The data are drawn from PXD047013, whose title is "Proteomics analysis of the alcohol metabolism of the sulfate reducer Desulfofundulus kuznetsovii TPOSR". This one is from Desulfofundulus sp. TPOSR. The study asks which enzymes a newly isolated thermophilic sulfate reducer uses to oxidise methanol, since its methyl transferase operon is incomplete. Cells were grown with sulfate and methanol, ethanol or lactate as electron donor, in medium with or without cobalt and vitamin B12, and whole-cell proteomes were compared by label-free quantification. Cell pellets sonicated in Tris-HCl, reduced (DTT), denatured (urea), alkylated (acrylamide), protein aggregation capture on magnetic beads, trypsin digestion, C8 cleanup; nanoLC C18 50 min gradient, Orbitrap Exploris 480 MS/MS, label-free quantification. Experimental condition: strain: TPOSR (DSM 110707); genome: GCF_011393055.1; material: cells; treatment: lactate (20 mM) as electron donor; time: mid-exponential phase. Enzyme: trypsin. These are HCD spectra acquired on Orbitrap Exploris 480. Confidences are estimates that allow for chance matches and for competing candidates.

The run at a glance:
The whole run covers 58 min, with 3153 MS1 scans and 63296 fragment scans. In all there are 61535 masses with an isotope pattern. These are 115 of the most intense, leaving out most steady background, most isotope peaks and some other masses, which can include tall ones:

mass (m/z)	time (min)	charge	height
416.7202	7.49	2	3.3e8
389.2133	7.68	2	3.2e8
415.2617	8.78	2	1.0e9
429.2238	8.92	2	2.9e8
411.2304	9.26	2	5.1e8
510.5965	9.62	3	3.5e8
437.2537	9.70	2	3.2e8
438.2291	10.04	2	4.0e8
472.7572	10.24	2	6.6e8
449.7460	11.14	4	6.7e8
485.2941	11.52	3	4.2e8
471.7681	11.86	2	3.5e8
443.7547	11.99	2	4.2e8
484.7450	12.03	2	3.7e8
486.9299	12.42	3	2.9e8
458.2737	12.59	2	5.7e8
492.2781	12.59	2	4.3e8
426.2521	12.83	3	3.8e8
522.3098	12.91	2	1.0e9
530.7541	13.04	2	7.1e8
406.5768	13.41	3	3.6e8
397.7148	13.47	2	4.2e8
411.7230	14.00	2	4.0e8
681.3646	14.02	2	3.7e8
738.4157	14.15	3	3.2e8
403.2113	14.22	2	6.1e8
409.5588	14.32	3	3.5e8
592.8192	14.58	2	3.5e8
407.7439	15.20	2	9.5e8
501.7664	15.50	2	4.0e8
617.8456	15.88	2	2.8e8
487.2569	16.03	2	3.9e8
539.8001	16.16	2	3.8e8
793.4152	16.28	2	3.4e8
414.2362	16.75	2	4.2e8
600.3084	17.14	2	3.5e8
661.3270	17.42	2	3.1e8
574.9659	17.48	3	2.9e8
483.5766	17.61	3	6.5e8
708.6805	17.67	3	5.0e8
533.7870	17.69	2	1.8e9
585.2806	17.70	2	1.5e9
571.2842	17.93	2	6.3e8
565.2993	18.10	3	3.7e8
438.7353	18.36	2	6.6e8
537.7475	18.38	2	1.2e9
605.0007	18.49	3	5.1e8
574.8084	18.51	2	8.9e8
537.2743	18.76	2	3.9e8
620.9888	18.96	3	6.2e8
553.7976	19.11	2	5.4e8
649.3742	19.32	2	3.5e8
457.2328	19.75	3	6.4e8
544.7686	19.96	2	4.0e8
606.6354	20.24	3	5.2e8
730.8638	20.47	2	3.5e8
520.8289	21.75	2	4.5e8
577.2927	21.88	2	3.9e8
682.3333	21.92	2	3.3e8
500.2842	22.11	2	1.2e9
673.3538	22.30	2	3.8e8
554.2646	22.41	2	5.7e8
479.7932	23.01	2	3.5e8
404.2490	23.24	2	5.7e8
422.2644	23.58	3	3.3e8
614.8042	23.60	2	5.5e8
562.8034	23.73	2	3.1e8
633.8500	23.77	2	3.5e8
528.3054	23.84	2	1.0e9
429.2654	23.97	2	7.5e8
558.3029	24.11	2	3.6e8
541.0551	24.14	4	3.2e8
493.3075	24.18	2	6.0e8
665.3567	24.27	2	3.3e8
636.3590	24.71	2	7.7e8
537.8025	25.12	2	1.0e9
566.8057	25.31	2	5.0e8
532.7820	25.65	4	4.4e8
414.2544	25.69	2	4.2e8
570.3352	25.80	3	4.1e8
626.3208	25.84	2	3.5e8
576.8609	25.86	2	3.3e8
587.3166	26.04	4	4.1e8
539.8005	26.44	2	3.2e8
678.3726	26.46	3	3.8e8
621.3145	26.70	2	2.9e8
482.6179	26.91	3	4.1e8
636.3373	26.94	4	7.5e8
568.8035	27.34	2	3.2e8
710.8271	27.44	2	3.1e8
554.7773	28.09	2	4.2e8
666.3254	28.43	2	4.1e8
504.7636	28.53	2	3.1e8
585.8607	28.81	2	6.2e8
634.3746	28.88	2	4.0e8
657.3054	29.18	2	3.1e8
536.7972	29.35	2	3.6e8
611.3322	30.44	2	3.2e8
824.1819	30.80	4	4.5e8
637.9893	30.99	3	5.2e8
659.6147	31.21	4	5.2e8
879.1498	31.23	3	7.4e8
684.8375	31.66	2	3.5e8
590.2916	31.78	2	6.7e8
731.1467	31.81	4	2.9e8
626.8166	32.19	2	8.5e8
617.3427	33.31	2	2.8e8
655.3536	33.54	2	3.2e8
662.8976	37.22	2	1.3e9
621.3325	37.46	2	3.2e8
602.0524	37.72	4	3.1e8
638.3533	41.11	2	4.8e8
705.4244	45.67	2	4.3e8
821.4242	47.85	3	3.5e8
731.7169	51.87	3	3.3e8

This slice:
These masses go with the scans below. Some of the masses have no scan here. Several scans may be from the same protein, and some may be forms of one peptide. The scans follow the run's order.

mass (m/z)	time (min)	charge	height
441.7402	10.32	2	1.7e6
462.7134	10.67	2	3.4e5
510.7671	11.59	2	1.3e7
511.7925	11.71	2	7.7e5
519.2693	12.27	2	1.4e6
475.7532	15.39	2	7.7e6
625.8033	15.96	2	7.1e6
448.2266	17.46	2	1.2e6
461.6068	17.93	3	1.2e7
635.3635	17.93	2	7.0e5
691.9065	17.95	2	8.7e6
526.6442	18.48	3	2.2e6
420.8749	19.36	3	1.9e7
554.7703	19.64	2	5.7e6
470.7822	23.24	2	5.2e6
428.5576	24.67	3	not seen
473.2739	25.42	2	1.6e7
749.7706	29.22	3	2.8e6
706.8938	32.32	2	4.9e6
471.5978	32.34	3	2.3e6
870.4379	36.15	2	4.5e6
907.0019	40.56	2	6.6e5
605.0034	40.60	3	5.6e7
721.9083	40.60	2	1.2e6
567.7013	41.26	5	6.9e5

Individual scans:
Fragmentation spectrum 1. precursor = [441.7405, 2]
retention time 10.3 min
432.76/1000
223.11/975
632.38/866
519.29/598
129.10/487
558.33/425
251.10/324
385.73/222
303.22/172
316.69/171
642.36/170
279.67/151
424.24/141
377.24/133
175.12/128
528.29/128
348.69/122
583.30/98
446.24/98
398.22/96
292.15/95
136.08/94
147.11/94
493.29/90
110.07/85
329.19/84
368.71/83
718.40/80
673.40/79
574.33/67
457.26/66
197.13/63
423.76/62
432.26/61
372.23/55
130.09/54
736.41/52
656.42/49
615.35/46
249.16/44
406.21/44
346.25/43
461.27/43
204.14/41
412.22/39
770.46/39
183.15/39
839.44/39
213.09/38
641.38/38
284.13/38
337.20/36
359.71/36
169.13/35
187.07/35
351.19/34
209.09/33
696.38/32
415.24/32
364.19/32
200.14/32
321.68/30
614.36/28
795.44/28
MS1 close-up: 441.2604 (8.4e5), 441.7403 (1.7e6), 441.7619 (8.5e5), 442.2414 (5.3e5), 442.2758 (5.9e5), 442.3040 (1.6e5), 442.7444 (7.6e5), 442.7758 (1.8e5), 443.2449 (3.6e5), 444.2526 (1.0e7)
Sequence: SYLSEKR
Estimated probability: 99%
Source protein: Vesicle-fusing ATPase (SAMN02745219_00344, A0A1M6B8C8, Desulfofundulus thermosubterraneus)
Ions assigned:
immonium Y 136.08
y1 175.12
a2 223.11
b2 251.10
y2 303.22
y5²⁺ 316.69
b3 364.19
y6²⁺ 398.22
y3 432.26
y4 519.29
y5-H2O 614.36
y5-NH3 615.35
y5 632.38
y6 795.44

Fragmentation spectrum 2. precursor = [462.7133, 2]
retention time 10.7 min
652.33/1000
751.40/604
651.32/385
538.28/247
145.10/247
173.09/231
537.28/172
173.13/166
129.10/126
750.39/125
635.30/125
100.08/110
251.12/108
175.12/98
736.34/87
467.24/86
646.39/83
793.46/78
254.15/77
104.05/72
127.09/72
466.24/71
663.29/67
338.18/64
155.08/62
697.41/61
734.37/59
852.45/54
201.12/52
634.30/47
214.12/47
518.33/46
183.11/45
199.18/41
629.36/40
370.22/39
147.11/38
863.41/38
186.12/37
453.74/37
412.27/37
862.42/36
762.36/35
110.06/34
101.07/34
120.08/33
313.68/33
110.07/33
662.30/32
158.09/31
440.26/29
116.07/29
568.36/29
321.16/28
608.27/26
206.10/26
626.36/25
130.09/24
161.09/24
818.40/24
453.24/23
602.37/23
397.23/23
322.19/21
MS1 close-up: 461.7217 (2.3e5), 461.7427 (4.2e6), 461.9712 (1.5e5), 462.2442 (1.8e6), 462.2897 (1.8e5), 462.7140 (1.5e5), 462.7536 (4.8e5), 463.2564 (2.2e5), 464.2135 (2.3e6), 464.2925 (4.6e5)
Sequence: STGAGNDFR
Estimated probability: 40%
Alternative assignments: none of these [60%]
Source protein: Vesicle-fusing ATPase (SAMN02745219_00344, A0A1M6B8C8, Desulfofundulus thermosubterraneus), if the peptide is right
Ions assigned:
immonium F 120.08
y1-NH3 158.09
a2 161.09
y1 175.12
y2 322.19
y5 608.27
y6-NH3 662.30
y7 736.34

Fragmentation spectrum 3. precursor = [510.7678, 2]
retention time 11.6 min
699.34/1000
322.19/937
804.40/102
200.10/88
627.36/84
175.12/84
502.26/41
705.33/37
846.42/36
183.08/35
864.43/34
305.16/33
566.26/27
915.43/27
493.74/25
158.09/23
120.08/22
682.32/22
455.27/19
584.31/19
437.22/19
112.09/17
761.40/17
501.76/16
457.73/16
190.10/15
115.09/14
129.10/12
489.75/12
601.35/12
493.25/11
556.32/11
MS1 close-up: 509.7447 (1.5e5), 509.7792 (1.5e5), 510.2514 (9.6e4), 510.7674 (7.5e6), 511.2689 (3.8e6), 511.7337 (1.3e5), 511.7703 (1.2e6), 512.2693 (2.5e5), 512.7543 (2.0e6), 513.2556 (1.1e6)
Sequence: AQVREDFR
Estimated probability: 99%
Source protein: Acetyl-CoA synthase (SAMN02745219_00984, A0A1M6DNG1, Desulfofundulus thermosubterraneus)
Ions assigned:
immonium R-NH3 112.09
immonium F 120.08
y1-NH3 158.09
y1 175.12
b2-NH3 183.08
b2 200.10
y2-NH3 305.16
y2 322.19
y3 437.22
b4 455.27
parent-H2O²⁺ 501.76
parent-NH3²⁺ 502.26
a5 556.32
y4 566.26
b5 584.31
b6-NH3 682.32
b6 699.34
y5-NH3 705.33
y6-NH3 804.40
b7 846.42

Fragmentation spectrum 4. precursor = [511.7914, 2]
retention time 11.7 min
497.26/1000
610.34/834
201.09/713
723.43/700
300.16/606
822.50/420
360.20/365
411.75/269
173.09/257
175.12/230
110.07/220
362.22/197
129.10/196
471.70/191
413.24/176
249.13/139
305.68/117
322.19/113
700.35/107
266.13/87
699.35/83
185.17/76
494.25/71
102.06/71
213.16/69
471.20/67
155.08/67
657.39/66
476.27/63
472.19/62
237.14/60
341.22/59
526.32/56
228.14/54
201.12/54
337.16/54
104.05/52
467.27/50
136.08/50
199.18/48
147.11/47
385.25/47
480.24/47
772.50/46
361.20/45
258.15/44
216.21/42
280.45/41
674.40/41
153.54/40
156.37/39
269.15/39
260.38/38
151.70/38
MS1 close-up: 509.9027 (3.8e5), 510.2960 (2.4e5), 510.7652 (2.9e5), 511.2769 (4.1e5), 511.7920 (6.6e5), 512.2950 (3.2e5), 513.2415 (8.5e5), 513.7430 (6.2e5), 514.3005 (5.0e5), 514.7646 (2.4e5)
Sequence: AEVLIHGQR
Estimated probability: 99%
Source protein: Alanine racemase (SAMN02745219_00488, A0A1M6BRM0, Desulfofundulus thermosubterraneus)
Ions assigned:
immonium E 102.06
immonium H 110.07
a2 173.09
y1 175.12
int(VL-CO) 185.17
b2 201.09
int(VL) 213.16
y4²⁺ 249.13
b3 300.16
y5²⁺ 305.68
y3 360.20
y6²⁺ 362.22
a4 385.25
y7²⁺ 411.75
b4 413.24
y8-H2O²⁺ 467.27
y8²⁺ 476.27
y4-NH3 480.24
y4 497.26
b5 526.32
y5 610.34
y6 723.43
y7 822.50

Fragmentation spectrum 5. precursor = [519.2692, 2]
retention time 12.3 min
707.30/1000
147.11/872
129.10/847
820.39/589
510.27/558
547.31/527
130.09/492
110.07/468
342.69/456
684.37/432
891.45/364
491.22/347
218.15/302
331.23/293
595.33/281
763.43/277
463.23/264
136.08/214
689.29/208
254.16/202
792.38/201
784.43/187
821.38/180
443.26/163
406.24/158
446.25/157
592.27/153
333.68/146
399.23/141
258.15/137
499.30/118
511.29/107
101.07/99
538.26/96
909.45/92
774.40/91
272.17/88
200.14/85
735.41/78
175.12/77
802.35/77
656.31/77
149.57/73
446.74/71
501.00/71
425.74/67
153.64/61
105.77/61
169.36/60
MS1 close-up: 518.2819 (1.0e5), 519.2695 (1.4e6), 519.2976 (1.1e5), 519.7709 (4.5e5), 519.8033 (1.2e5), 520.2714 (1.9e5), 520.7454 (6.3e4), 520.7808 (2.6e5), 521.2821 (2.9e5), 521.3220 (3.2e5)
Sequence: (-17.03)-QEIHTDLAK
Estimated probability: 99%
Source protein: a variant or close relative of Tryptophan synthase alpha chain (trpA, A0A1M6HGU6, Desulfofundulus thermosubterraneus)
Ions assigned:
immonium Q 101.07
immonium H 110.07
y1-H2O 129.10
y1-NH3 130.09
y1 147.11
y2-H2O 200.14
y2 218.15
y3 331.23
y6-H2O²⁺ 333.68
y6²⁺ 342.69
y7²⁺ 399.23
y4 446.25
a4 463.23
b4 491.22
parent-H2O²⁺ 510.27
y5 547.31
b5 592.27
y6 684.37
b6-H2O 689.29
b6 707.30
b7 820.39
y8-NH3 909.45

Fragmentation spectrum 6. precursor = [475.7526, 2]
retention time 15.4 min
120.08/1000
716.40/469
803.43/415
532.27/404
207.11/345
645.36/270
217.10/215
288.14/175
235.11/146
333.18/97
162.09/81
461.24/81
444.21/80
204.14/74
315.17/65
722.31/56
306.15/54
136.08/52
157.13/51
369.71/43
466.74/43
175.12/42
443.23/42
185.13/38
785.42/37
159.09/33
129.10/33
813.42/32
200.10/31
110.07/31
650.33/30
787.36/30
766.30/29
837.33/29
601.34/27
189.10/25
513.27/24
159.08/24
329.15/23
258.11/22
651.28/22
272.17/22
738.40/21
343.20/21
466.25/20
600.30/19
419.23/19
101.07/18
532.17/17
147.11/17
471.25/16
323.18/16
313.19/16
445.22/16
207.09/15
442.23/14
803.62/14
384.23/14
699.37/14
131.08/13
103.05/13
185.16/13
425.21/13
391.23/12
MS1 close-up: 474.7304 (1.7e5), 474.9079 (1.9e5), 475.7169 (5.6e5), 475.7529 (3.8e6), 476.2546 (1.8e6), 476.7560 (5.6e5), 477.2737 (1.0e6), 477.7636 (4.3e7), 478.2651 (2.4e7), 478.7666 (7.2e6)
Sequence: FSALAQEGK
Estimated probability: 99%
Source protein: Tryptophan synthase alpha chain (trpA, A0A1M6HGU6, Desulfofundulus thermosubterraneus)
Ions assigned:
immonium Q 101.07
immonium F 120.08
y1-H2O 129.10
int(SA-CO) 131.08
y1 147.11
int(AL-CO) 157.13
int(SA) 159.08
int(AL) 185.13
int(AQ) 200.10
y2 204.14
a2 207.11
b2-H2O 217.10
b2 235.11
int(QE) 258.11
b3-H2O 288.14
b3 306.15
y3-H2O 315.17
y6²⁺ 323.18
int(AQE) 329.15
y3 333.18
int(SALA) 343.20
int(ALAQ) 384.23
a4 391.23
b4 419.23
int(LAQE) 442.23
y4-H2O 443.23
y4-NH3 444.21
y4 461.24
parent-H2O²⁺ 466.74
y5 532.27
y6 645.36
y7-NH3 699.37
y7 716.40
y8-H2O 785.42
b8-NH3 787.36
y8 803.43

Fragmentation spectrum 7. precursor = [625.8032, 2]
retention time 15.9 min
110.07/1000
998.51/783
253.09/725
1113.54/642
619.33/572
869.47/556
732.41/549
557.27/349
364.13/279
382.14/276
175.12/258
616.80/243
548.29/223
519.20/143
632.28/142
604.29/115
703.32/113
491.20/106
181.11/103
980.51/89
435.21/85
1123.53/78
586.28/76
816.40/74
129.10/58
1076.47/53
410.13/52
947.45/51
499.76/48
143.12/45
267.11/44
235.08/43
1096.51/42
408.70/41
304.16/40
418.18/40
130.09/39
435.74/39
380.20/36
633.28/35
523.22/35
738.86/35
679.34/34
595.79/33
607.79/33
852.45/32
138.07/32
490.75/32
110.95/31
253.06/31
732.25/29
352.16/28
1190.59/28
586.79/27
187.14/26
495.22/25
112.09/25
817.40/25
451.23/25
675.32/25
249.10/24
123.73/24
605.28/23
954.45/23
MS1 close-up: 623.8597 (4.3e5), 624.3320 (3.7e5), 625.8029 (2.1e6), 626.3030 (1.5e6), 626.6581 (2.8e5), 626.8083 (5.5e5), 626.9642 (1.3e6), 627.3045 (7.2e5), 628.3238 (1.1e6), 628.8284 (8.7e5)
Sequence: HDEHLALMER
Estimated probability: 99%
Source protein: PhoH-like protein (SAMN02745219_00054, A0A1M6A8M2, Desulfofundulus thermosubterraneus)
Ions assigned:
immonium H 110.07
immonium R-NH3 112.09
y1 175.12
b2-H2O 235.08
int(EH-H2O) 249.10
b2 253.09
int(EH) 267.11
y2 304.16
b6²⁺ 352.16
b3-H2O 364.13
int(EHL) 380.20
b3 382.14
b7²⁺ 408.70
y3-NH3 418.18
y3 435.21
int(EHLA) 451.23
y8-H2O²⁺ 490.75
a4 491.20
int(DEHL) 495.22
y8²⁺ 499.76
b4 519.20
y4 548.29
y9²⁺ 557.27
a5 604.29
parent-H2O²⁺ 616.80
y5 619.33
b5 632.28
a6 675.32
b6 703.32
y6 732.41
b7 816.40
y7-NH3 852.45
y7 869.47
b8 947.45
y8-H2O 980.51
y8 998.51
y9-NH3 1096.51
y9 1113.54

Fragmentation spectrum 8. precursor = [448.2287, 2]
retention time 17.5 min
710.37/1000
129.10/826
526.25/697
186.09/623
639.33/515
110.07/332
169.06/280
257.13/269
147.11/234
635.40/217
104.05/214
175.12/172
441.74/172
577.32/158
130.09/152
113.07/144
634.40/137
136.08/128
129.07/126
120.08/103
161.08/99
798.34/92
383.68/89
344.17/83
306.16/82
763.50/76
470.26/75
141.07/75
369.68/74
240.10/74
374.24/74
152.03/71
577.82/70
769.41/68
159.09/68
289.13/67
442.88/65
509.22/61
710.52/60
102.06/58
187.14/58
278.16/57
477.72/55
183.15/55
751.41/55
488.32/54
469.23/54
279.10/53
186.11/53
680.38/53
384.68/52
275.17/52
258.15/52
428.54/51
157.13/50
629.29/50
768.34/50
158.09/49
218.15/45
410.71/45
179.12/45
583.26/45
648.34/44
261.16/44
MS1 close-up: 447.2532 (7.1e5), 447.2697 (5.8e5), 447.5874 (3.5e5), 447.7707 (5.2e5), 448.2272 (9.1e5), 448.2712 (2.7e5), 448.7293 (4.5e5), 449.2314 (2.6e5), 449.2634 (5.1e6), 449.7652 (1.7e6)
Sequence: GQALGYMR
Estimated probability: 99%
Source protein: Vesicle-fusing ATPase (SAMN02745219_00344, A0A1M6B8C8, Desulfofundulus thermosubterraneus)
Ions assigned:
immonium M 104.05
immonium Y 136.08
a2 158.09
b2-NH3 169.06
y1 175.12
b2 186.09
b3-NH3 240.10
b3 257.13
y2-NH3 289.13
y2 306.16
y3 469.23
y4-NH3 509.22
y4 526.25
y5 639.33
y6 710.37

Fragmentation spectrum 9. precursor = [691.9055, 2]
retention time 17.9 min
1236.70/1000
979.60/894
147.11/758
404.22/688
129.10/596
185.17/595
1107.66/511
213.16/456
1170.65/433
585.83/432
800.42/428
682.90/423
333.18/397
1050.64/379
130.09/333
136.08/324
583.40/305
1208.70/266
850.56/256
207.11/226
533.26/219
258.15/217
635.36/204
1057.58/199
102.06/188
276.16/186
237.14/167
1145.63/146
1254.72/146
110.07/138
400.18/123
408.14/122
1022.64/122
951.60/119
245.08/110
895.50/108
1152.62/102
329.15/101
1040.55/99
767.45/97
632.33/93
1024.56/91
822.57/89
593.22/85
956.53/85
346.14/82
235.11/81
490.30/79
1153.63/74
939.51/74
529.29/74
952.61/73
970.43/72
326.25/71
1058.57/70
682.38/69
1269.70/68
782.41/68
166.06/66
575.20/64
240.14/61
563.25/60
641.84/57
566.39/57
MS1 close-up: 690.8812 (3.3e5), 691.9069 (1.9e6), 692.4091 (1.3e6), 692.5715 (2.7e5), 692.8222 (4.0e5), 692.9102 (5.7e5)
Sequence: LVLTRPAVEAGEK
Estimated probability: 99%
Source protein: PhoH-like protein (SAMN02745219_00054, A0A1M6A8M2, Desulfofundulus thermosubterraneus)
Ions assigned:
immonium E 102.06
y1-H2O 129.10
y1-NH3 130.09
y1 147.11
a2 185.17
b2 213.16
y2-H2O 258.15
y2 276.16
b3 326.25
y3 333.18
y4 404.22
b9²⁺ 490.30
y10²⁺ 529.29
y5 533.26
b5 583.40
y11²⁺ 585.83
y6 632.33
y12²⁺ 635.36
parent-H2O²⁺ 682.90
y8-H2O 782.41
y8 800.42
b8 850.56
y9-NH3 939.51
a9 951.60
y9 956.53
b9 979.60
a10 1022.64
y10-NH3 1040.55
b10 1050.64
y10 1057.58
b11 1107.66
y11-NH3 1153.63
y11 1170.65
a12 1208.70
b12 1236.70

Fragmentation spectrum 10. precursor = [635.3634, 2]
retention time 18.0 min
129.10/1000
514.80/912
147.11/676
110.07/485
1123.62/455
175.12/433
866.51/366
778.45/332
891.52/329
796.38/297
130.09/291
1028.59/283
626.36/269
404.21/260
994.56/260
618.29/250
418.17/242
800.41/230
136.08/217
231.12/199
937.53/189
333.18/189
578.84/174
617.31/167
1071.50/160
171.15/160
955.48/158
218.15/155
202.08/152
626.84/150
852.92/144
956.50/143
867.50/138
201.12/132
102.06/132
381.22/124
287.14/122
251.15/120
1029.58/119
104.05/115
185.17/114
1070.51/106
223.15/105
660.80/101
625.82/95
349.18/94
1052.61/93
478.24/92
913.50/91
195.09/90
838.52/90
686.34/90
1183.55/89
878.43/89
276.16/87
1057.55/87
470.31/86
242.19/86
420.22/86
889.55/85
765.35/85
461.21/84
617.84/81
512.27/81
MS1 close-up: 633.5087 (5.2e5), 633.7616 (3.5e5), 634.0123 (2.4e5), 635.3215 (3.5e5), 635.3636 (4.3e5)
Compared with scan 9, this peptide measures about 113.08 Da lighter. The two peak together, so the shorter may have broken off the longer in the ion source. The peaks in common include scan 9's y1, y2, y3, y4 and y8. Shifted by that mass: that scan's b5 to 470.31 (b4 here), b9 to 866.51 (b8 here), b10 to 937.53 (b9 here), b11 to 994.56 (b10 here), b12 to 1123.62 (b11 here).
Sequence: VLTRPAVEAGEK
Estimated probability: 99%
Source protein: PhoH-like protein (SAMN02745219_00054, A0A1M6A8M2, Desulfofundulus thermosubterraneus)
Ions assigned:
immonium E 102.06
y1-H2O 129.10
y1-NH3 130.09
y1 147.11
a2 185.17
y2 276.16
y3 333.18
y4 404.21
b4 470.31
parent-H2O²⁺ 626.36
parent-NH3²⁺ 626.84
y7-NH3 686.34
y8 800.41
a8 838.52
b8 866.51
b9 937.53
y9 956.50
b10 994.56
y10 1057.55
b11 1123.62

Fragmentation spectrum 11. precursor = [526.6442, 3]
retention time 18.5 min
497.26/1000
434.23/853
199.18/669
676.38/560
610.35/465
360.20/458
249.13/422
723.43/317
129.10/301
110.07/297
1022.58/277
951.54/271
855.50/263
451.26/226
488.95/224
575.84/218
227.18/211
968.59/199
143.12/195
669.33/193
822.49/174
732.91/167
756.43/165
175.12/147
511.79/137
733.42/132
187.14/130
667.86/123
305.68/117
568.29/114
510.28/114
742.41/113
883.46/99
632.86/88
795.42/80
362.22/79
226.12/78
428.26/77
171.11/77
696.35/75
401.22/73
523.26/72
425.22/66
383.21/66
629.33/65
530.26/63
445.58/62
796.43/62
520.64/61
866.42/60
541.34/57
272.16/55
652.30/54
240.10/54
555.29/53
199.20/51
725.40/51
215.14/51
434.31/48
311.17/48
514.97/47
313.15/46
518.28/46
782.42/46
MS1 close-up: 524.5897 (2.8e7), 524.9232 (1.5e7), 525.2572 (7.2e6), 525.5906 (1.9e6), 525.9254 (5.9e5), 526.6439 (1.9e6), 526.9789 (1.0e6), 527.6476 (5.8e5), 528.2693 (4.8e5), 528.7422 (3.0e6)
Against scan 4, this peptide measures about 555.34 Da heavier. Recurring here: scan 4's y3, y4, y4²⁺, y5, y5²⁺, y6, y6²⁺ and y7. Shifted by that mass: scan 4's b2 to 756.43 (b7 here), b3 to 855.50 (b8 here), b4 to 968.59 (b9 here).
Sequence: LLSNKAEVLIHGQR
Estimated probability: 99%
Source protein: Alanine racemase (SAMN02745219_00488, A0A1M6BRM0, Desulfofundulus thermosubterraneus)
Ions assigned:
immonium H 110.07
y1 175.12
a2 199.18
b2 227.18
y4²⁺ 249.13
y5²⁺ 305.68
y3 360.20
y6²⁺ 362.22
int(SNKA) 401.22
b4 428.26
y12³⁺ 451.26
y13³⁺ 488.95
y4 497.26
y9²⁺ 511.79
parent-H2O³⁺ 520.64
b10²⁺ 541.34
y10²⁺ 575.84
y5 610.35
y11²⁺ 632.86
y12-NH3²⁺ 667.86
y12²⁺ 676.38
y6 723.43
b7 756.43
y7 822.49
b8 855.50
y8 951.54
b9 968.59
y9 1022.58

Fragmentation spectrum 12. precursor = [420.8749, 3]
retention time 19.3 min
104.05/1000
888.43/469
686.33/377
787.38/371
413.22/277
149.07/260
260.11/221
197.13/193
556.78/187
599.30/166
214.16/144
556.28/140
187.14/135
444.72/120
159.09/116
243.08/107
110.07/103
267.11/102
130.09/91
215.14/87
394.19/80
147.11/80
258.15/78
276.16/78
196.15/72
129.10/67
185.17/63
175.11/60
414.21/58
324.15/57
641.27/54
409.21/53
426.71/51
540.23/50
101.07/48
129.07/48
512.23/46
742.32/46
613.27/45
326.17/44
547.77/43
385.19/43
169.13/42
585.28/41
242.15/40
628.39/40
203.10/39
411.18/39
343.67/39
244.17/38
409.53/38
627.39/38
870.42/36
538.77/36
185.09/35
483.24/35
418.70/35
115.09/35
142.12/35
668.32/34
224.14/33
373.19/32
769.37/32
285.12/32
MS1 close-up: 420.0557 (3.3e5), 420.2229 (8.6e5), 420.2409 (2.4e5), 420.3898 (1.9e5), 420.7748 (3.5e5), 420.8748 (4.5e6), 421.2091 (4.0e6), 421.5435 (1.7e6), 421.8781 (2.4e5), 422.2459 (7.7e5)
Sequence: MQITTSWHEK
Estimated probability: 99%
Source protein: Transposase (putative) YhgA-like domain-containing protein (SAMN02745219_01536, A0A1M6FSP8, Desulfofundulus thermosubterraneus)
Ions assigned:
immonium Q 101.07
immonium M 104.05
immonium H 110.07
y1-H2O 129.10
y1-NH3 130.09
y1 147.11
immonium W 159.09
int(TT-CO) 175.11
int(TT-H2O) 185.09
int(IT-CO) 187.14
int(IT-H2O) 197.13
int(TT) 203.10
int(QI-CO) 214.16
int(IT) 215.14
int(QI) 242.15
b2-NH3 243.08
y2-H2O 258.15
b2 260.11
int(HE) 267.11
y2 276.16
int(WH) 324.15
y5²⁺ 343.67
b3 373.19
y6-H2O²⁺ 385.19
y6²⁺ 394.19
int(SWH) 411.18
y3 413.22
y7²⁺ 444.72
int(TSWH) 512.23
int(SWHE) 540.23
y9-H2O²⁺ 556.28
y9-NH3²⁺ 556.78
y4 599.30
y5-H2O 668.32
y5 686.33
y6-H2O 769.37
y6 787.38
y7-H2O 870.42
y7 888.43

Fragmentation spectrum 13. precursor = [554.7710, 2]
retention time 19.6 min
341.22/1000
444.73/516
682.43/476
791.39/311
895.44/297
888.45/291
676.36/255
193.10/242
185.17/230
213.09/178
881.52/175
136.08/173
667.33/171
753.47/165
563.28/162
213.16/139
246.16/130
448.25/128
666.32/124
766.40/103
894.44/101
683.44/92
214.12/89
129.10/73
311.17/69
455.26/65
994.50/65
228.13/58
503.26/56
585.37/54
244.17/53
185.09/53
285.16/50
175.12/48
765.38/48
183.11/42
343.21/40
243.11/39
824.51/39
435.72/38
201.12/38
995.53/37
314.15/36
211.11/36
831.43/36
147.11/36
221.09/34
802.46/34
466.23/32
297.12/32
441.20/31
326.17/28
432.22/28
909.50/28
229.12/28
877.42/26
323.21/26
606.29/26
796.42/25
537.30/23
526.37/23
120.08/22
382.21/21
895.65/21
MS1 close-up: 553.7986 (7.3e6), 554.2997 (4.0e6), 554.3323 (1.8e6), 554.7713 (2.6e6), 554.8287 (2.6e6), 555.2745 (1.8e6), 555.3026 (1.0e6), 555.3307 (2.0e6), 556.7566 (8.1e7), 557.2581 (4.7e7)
Sequence: GYPDLDTTAR
Estimated probability: 99%
Source protein: Tryptophan synthase alpha chain (trpA, A0A1M6HGU6, Desulfofundulus thermosubterraneus)
Ions assigned:
immonium Y 136.08
y1 175.12
a2 193.10
b2 221.09
y2 246.16
int(PDL) 326.17
y8-H2O²⁺ 435.72
int(PDLD) 441.20
y8²⁺ 444.73
y4 448.25
y5 563.28
y6 676.36
y7 791.39
y8 888.45

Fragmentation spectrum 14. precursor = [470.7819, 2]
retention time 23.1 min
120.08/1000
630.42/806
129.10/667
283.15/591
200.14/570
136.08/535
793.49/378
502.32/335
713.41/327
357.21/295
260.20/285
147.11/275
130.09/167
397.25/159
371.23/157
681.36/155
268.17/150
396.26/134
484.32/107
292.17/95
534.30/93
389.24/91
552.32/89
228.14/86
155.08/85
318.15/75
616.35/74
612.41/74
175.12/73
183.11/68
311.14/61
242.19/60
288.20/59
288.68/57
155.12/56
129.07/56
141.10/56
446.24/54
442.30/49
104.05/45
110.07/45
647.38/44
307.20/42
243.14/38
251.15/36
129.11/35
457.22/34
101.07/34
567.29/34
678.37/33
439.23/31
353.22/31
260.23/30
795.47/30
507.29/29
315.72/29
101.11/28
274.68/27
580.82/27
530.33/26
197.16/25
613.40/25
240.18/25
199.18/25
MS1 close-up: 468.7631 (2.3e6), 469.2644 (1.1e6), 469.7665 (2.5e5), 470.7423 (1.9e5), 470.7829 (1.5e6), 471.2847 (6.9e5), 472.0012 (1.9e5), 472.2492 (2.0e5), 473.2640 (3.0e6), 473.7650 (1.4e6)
Sequence: FYKLELK
Estimated probability: 99%
Source protein: Transposase (putative) YhgA-like domain-containing protein (SAMN02745219_01536, A0A1M6FSP8, Desulfofundulus thermosubterraneus)
Ions assigned:
immonium K 101.11
immonium F 120.08
y1-H2O 129.10
y1-NH3 130.09
immonium Y 136.08
y1 147.11
y2-H2O 242.19
int(LE) 243.14
y2 260.20
a2 283.15
int(YK) 292.17
y5-NH3²⁺ 307.20
b2 311.14
y5²⁺ 315.72
y3-H2O 371.23
y3 389.24
y6²⁺ 397.25
b3 439.23
y4-H2O 484.32
y4 502.32
b4 552.32
y5-H2O 612.41
y5-NH3 613.40
y5 630.42
b5 681.36
y6 793.49

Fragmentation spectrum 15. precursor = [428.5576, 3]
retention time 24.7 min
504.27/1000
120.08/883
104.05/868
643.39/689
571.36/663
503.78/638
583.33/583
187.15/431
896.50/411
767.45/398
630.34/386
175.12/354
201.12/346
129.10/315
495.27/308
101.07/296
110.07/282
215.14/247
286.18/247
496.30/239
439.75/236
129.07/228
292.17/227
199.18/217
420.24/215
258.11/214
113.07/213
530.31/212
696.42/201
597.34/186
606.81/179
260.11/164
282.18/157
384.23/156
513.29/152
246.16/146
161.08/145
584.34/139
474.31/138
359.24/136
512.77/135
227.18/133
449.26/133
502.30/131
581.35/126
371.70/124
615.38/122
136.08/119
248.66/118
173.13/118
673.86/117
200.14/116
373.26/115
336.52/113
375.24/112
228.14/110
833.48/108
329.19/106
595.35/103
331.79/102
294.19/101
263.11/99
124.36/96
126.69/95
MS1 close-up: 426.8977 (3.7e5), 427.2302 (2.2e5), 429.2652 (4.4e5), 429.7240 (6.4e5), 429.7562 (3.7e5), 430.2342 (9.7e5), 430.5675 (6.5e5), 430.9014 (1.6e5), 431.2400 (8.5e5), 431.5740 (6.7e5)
Sequence: AGMQEALSHLAR
Estimated probability: 99%
Source protein: PhoH-like protein (SAMN02745219_00054, A0A1M6A8M2, Desulfofundulus thermosubterraneus)
Ions assigned:
a2 101.07
immonium M 104.05
immonium H 110.07
b2 129.07
int(LS-CO) 173.13
y1 175.12
int(LS) 201.12
y2 246.16
y4²⁺ 248.66
int(QE) 258.11
b3 260.11
y5²⁺ 292.17
y3 359.24
y7²⁺ 384.23
y8-H2O²⁺ 439.75
y4 496.30
y9-H2O²⁺ 503.78
y9-NH3²⁺ 504.27
y9²⁺ 512.77
y5 583.33
y11²⁺ 606.81
y6 696.42
y7 767.45
y8 896.50

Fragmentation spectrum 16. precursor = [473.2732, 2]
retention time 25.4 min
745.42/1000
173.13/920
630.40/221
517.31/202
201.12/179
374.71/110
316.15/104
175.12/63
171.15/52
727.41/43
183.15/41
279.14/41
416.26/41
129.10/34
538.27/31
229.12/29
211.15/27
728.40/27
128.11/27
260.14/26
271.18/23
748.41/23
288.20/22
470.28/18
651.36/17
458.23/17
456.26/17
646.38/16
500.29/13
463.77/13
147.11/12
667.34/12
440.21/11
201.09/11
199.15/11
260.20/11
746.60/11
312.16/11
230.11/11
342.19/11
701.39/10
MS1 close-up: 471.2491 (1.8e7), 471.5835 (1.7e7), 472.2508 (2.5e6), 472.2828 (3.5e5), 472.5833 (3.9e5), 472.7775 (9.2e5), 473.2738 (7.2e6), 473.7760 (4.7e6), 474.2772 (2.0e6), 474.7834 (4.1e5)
Sequence: SIDLTQIR
Estimated probability: 99%
Source protein: Transposase (putative) YhgA-like domain-containing protein (SAMN02745219_01536, A0A1M6FSP8, Desulfofundulus thermosubterraneus)
Ions assigned:
a2 173.13
y1 175.12
b2 201.12
int(ID) 229.12
int(TQ) 230.11
y2-NH3 271.18
y2 288.20
b3 316.15
y3 416.26
int(DLTQ) 458.23
y4-NH3 500.29
y4 517.31
y5 630.40
y6-H2O 727.41
y6-NH3 728.40
y6 745.42

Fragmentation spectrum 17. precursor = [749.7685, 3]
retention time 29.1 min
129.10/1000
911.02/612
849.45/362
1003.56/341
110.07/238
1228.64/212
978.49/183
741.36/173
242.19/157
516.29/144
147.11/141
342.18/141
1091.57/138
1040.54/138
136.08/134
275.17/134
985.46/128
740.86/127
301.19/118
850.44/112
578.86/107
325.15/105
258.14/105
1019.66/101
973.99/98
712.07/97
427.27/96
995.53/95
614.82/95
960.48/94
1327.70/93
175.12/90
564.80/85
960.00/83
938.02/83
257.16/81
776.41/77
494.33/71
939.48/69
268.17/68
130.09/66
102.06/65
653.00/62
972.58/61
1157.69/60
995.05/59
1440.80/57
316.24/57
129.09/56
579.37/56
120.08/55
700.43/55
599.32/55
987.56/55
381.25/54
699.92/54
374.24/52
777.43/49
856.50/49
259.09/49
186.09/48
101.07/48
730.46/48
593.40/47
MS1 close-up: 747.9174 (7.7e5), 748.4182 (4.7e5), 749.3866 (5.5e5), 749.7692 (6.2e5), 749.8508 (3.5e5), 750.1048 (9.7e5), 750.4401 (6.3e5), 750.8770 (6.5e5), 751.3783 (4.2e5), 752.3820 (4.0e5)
Sequence: LKGQPGLILVHIEPQSYVQK
Estimated probability: 99%
Source protein: Transposase (putative) YhgA-like domain-containing protein (SAMN02745219_01536, A0A1M6FSP8, Desulfofundulus thermosubterraneus)
Ions assigned:
immonium Q 101.07
immonium E 102.06
immonium H 110.07
y1-H2O 129.10
y1-NH3 130.09
immonium Y 136.08
y1 147.11
int(GQ) 186.09
b2 242.19
y2-H2O 257.16
y2-NH3 258.14
int(PGL) 268.17
y2 275.17
y3 374.24
int(PGLI) 381.25
b4 427.27
int(PGLIL) 494.33
b11²⁺ 578.86
int(PGLILV) 593.40
y10²⁺ 614.82
b13²⁺ 699.92
y19³⁺ 712.07
y13²⁺ 777.43
y7 849.45
y16²⁺ 911.02
y8-H2O 960.48
y8 978.49
y18-NH3²⁺ 995.05
y18²⁺ 1003.56
b10 1019.66
y9 1091.57
y10 1228.64
y11 1327.70
y12 1440.80

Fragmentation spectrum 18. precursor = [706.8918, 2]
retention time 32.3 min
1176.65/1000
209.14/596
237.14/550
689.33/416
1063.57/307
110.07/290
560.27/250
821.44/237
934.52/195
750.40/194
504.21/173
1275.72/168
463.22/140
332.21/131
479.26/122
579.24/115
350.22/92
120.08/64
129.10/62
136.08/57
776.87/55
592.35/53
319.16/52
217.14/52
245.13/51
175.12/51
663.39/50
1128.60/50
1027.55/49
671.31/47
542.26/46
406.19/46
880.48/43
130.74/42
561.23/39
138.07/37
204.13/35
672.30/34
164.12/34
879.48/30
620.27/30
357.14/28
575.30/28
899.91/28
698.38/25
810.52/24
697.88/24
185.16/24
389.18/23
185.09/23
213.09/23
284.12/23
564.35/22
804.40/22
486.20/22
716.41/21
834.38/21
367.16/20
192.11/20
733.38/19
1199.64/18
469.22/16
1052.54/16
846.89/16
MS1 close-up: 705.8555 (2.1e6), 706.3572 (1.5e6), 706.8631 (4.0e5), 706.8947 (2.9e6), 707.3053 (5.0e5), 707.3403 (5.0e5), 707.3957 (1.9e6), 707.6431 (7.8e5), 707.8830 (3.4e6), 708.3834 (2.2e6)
Sequence: HVIEIAPLAYMR
Estimated probability: 99%
Source protein: PhoH-like protein (SAMN02745219_00054, A0A1M6A8M2, Desulfofundulus thermosubterraneus)
Ions assigned:
immonium H 110.07
immonium Y 136.08
y1 175.12
a2 209.14
b2 237.14
b3-H2O 332.21
b3 350.22
y3 469.22
b4 479.26
b5 592.35
b6 663.39
parent-H2O²⁺ 697.88
parent-NH3²⁺ 698.38
y6-NH3 733.38
y6 750.40
y7-NH3 804.40
y7 821.44
y8 934.52
y9 1063.57
y10 1176.65
y11 1275.72

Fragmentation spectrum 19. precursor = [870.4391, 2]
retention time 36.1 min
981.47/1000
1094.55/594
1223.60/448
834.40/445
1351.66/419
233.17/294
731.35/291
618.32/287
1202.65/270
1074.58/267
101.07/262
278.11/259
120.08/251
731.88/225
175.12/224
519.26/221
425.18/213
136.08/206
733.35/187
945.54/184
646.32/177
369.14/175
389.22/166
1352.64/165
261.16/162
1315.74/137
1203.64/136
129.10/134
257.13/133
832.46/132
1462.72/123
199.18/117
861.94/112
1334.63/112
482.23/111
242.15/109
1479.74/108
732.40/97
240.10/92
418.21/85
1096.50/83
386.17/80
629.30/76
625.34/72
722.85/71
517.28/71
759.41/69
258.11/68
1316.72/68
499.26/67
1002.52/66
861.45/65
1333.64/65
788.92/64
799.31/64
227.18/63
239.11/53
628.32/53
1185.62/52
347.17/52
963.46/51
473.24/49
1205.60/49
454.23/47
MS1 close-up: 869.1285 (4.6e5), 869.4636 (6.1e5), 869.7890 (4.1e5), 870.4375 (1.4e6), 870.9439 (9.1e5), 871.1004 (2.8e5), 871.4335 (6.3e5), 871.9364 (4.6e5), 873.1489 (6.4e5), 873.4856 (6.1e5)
Sequence: FLQQEIFTDVTAGDR
Estimated probability: 99%
Source protein: Transposase (putative) YhgA-like domain-containing protein (SAMN02745219_01536, A0A1M6FSP8, Desulfofundulus thermosubterraneus)
Ions assigned:
immonium Q 101.07
immonium F 120.08
y1 175.12
a2 233.17
int(QE-H2O) 240.10
int(LQ) 242.15
int(QQ) 257.13
int(QE) 258.11
b2 261.16
y3 347.17
int(QQE) 386.17
b3 389.22
y4 418.21
y9-H2O²⁺ 482.23
b4 517.28
y5 519.26
y6 618.32
b5-H2O 628.32
b5-NH3 629.30
b5 646.32
y13-H2O²⁺ 731.35
y7 733.35
b6 759.41
y8 834.40
y9-H2O 963.46
y9 981.47
y10 1094.55
y11-H2O 1205.60
y11 1223.60
y12-H2O 1333.64
y12-NH3 1334.63
y12 1351.66

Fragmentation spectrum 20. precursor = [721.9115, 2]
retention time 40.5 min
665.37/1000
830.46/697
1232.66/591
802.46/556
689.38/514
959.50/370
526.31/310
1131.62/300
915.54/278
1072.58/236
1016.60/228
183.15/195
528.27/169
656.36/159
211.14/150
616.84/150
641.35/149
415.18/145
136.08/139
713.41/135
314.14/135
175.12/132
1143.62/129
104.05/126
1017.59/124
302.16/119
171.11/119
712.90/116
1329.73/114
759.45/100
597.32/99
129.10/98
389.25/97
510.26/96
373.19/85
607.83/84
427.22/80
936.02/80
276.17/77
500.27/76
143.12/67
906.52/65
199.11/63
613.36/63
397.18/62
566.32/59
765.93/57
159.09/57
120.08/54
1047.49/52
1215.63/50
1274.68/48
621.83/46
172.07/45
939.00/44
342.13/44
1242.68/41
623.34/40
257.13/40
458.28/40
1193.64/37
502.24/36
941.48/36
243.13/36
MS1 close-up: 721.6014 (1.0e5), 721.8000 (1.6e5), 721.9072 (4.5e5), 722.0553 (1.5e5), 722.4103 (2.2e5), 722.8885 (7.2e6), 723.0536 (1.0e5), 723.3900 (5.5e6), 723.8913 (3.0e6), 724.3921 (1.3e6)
Sequence: LPTDTLLYHLTR
Estimated probability: 90%
Source protein: Formate dehydrogenase (GFC01_04340, A0A6N7INC2, Desulfofundulus thermobenzoicus)
Ions assigned:
immonium Y 136.08
int(PT-CO) 171.11
y1 175.12
a2 183.15
int(PT) 199.11
b2 211.14
y2 276.17
int(PTD) 314.14
y3 389.25
int(PTDT) 415.18
b4 427.22
y7²⁺ 458.28
a5 500.27
b5-H2O 510.26
y4 526.31
b5 528.27
y9²⁺ 566.32
y10-H2O²⁺ 607.83
a6 613.36
y10²⁺ 616.84
b6-H2O 623.34
b6 641.35
y11-H2O²⁺ 656.36
y11²⁺ 665.37
y5 689.38
parent-H2O²⁺ 712.90
y6 802.46
y7 915.54
y8 1016.60
y9 1131.62
y10-NH3 1215.63
y10 1232.66
y11 1329.73

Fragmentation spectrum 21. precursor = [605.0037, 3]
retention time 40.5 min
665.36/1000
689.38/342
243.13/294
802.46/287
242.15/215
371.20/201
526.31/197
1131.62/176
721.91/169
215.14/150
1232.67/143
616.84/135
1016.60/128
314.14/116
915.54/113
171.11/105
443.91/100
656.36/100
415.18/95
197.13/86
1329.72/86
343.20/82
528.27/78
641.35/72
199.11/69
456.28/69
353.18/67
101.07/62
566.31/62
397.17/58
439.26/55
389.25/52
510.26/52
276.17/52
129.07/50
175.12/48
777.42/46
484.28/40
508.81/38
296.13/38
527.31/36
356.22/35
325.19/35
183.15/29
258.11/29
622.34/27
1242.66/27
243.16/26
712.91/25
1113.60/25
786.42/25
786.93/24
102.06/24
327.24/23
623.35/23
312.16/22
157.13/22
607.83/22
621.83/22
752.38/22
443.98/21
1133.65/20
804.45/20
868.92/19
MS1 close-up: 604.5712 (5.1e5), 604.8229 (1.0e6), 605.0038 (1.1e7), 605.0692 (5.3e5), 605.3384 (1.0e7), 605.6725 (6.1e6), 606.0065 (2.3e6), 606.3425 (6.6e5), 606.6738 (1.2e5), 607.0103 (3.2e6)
Compared with scan 20, this peptide measures about 370.18 Da heavier. The two peak together, so the shorter may have broken off the longer in the ion source. Shared peaks include that scan's y7, y8, y9, y9²⁺, y10, y10²⁺, y11 and y11²⁺.
Sequence: GALELPTDTLLYHLTR
Estimated probability: 99%
Source protein: Formate dehydrogenase (GFC01_04340, A0A6N7INC2, Desulfofundulus thermobenzoicus)
Ions assigned:
a2 101.07
immonium E 102.06
b2 129.07
int(PT-CO) 171.11
y1 175.12
int(TL-H2O) 197.13
int(PT) 199.11
int(TL) 215.14
b3 242.15
int(LE) 243.13
y2 276.17
int(PTD-H2O) 296.13
int(PTD) 314.14
a4 343.20
b4-H2O 353.18
int(LEL) 356.22
b4 371.20
y3 389.25
int(PTDT) 415.18
a5 456.28
b5 484.28
y8²⁺ 508.81
y4 526.31
int(PTDTL) 528.27
y9²⁺ 566.31
y10-H2O²⁺ 607.83
y10²⁺ 616.84
int(PTDTLL) 641.35
y11-H2O²⁺ 656.36
y11²⁺ 665.36
y5 689.38
y12-H2O²⁺ 712.91
y12²⁺ 721.91
y13-H2O²⁺ 777.42
y6 802.46
y7 915.54
y8 1016.60
y9-H2O 1113.60
y9 1131.62
y10 1232.67
y11 1329.72

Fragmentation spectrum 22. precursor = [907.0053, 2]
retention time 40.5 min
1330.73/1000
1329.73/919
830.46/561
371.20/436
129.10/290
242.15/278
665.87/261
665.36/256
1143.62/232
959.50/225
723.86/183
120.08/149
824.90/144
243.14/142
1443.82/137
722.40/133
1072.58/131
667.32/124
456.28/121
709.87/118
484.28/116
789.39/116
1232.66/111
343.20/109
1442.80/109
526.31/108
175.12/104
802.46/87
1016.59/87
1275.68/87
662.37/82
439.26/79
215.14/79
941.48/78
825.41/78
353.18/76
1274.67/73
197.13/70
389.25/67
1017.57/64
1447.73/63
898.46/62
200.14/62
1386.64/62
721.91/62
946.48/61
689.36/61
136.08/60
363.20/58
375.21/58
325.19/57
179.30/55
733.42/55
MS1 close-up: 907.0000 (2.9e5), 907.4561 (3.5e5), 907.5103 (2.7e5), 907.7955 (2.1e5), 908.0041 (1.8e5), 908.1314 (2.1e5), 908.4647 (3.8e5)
The same neutral mass as scan 21, in a different charge state and at about the same time. Shared peaks include scan 21's y4, y5, y6, y8, y10, y11, y11²⁺ and y12²⁺.
Sequence: GALELPTDTLLYHLTR
Estimated probability: 99%
Source protein: Formate dehydrogenase (GFC01_04340, A0A6N7INC2, Desulfofundulus thermobenzoicus)
Ions assigned:
immonium Y 136.08
y1 175.12
b3 242.15
a4 343.20
b4-H2O 353.18
b4 371.20
y3 389.25
a5 456.28
b5 484.28
y4 526.31
y11²⁺ 665.36
y11²⁺ M+1 665.87
y5 689.36
y12²⁺ 721.91
y6 802.46
b9 898.46
y8 1016.59
y10 1232.66
y11 1329.73
y11 M+1 1330.73
y12 1442.80
y12 M+1 1443.82
Probably mixed in: AKGGTEVHFGEYGLMALEPAWITSR, 3+, precursor 907.46. Ions: b2 200.14, y3 363.20, y7 830.46, y8 959.50, y9 1072.58, y10 1143.62

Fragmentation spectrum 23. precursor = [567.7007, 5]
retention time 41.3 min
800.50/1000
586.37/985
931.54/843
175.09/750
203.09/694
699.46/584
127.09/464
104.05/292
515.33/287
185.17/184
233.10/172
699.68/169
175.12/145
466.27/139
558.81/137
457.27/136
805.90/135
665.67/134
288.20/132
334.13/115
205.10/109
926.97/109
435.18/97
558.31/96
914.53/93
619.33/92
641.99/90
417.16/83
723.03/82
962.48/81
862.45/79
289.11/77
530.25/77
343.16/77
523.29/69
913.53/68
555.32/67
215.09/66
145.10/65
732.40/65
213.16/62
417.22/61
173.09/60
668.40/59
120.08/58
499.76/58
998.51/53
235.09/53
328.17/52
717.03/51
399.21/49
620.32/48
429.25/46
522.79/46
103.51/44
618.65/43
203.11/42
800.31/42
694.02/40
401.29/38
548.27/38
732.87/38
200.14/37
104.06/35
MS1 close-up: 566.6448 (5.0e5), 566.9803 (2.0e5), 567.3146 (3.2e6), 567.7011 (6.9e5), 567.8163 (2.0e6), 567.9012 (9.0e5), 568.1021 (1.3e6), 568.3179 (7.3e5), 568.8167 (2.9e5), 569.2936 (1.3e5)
Relative to scan 7, the neutral mass is about 1583.88 Da heavier. Recurring here: scan 7's y1, y5, y6, y8 and y8²⁺.
Sequence: VILDNIATAAEIFGRHDEHLALMER
Estimated probability: 99%
Source protein: PhoH-like protein (SAMN02745219_00054, A0A1M6A8M2, Desulfofundulus thermosubterraneus)
Ions assigned:
immonium M 104.05
immonium F 120.08
y1 175.12
a2 185.17
b2 213.16
y8²⁺ 499.76
y9-H2O²⁺ 548.27
b5 555.32
y5 619.33
y16³⁺ 641.99
y17³⁺ 665.67
b6 668.40
y19³⁺ 723.03
y6 732.40
y13²⁺ 805.90
y14²⁺ 862.45
y15²⁺ 926.97
y16²⁺ 962.48
y8 998.51
Probably mixed in: AMMTLANLLR, 2+, precursor 567.31. Ions: b2 203.09, y2 288.20, b3 334.13, y3 401.29, b4 435.18, y4 515.33, y5 586.37, y7 800.50, y8 931.54

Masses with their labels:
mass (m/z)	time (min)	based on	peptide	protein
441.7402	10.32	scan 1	SYLSEKR	Vesicle-fusing ATPase (A0A1M6B8C8)
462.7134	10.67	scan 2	STGAGNDFR (only a guess)	Vesicle-fusing ATPase (A0A1M6B8C8), if the peptide is right
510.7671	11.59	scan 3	AQVREDFR	Acetyl-CoA synthase (A0A1M6DNG1)
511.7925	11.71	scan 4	AEVLIHGQR	Alanine racemase (A0A1M6BRM0)
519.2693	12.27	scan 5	(-17.03)-QEIHTDLAK	a variant or close relative of trpA
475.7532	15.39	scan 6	FSALAQEGK	trpA
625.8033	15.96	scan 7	HDEHLALMER	PhoH-like protein (A0A1M6A8M2)
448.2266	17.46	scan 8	GQALGYMR	Vesicle-fusing ATPase (A0A1M6B8C8)
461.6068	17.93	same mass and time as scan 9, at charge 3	LVLTRPAVEAGEK	PhoH-like protein (A0A1M6A8M2)
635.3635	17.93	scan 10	VLTRPAVEAGEK	PhoH-like protein (A0A1M6A8M2)
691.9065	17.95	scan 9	LVLTRPAVEAGEK	PhoH-like protein (A0A1M6A8M2)
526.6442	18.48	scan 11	LLSNKAEVLIHGQR	Alanine racemase (A0A1M6BRM0)
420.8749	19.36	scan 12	MQITTSWHEK	Transposase (putative) YhgA-like domain-containing protein (A0A1M6FSP8)
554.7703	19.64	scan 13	GYPDLDTTAR	trpA
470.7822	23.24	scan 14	FYKLELK	Transposase (putative) YhgA-like domain-containing protein (A0A1M6FSP8)
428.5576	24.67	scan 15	AGMQEALSHLAR	PhoH-like protein (A0A1M6A8M2)
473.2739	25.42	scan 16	SIDLTQIR	Transposase (putative) YhgA-like domain-containing protein (A0A1M6FSP8)
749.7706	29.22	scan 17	LKGQPGLILVHIEPQSYVQK	Transposase (putative) YhgA-like domain-containing protein (A0A1M6FSP8)
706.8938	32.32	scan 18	HVIEIAPLAYMR	PhoH-like protein (A0A1M6A8M2)
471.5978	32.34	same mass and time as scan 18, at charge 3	HVIEIAPLAYMR	PhoH-like protein (A0A1M6A8M2)
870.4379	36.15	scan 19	FLQQEIFTDVTAGDR	Transposase (putative) YhgA-like domain-containing protein (A0A1M6FSP8)
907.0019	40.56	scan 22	GALELPTDTLLYHLTR	Formate dehydrogenase (A0A6N7INC2)
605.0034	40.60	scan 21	GALELPTDTLLYHLTR	Formate dehydrogenase (A0A6N7INC2)
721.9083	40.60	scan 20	LPTDTLLYHLTR	Formate dehydrogenase (A0A6N7INC2)
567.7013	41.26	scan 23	VILDNIATAAEIFGRHDEHLALMER	PhoH-like protein (A0A1M6A8M2)

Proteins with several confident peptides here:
- Scans 1 and 8: 2 peptides of Vesicle-fusing ATPase (SAMN02745219_00344, A0A1M6B8C8, Desulfofundulus thermosubterraneus). These scans cover residues 357-364 and 456-462 of its 492 residues. Scan 2 may belong here too.
- Scans 4 and 11: 2 peptides of Alanine racemase (SAMN02745219_00488, A0A1M6BRM0, Desulfofundulus thermosubterraneus). These scans cover residues 296-309 of its 379 residues.
- Scans 5, 6 and 13: 3 peptides of Tryptophan synthase alpha chain (trpA, A0A1M6HGU6, Desulfofundulus thermosubterraneus) or of its close relatives.
- Scans 7, 9, 10, 15, 18 and 23: 6 peptides of PhoH-like protein (SAMN02745219_00054, A0A1M6A8M2, Desulfofundulus thermosubterraneus). These scans cover residues 9-33, 89-100, 162-174 and 213-224 of its 318 residues.
- Scans 12, 14, 16, 17 and 19: 5 peptides of Transposase (putative) YhgA-like domain-containing protein (SAMN02745219_01536, A0A1M6FSP8, Desulfofundulus thermosubterraneus). These scans cover residues 34-56, 67-86, 139-145 and 232-241 of its 318 residues.
- Scans 20, 21 and 22: 2 peptides of Formate dehydrogenase (GFC01_04340, A0A6N7INC2, Desulfofundulus thermobenzoicus). These scans cover residues 296-311 of its 375 residues.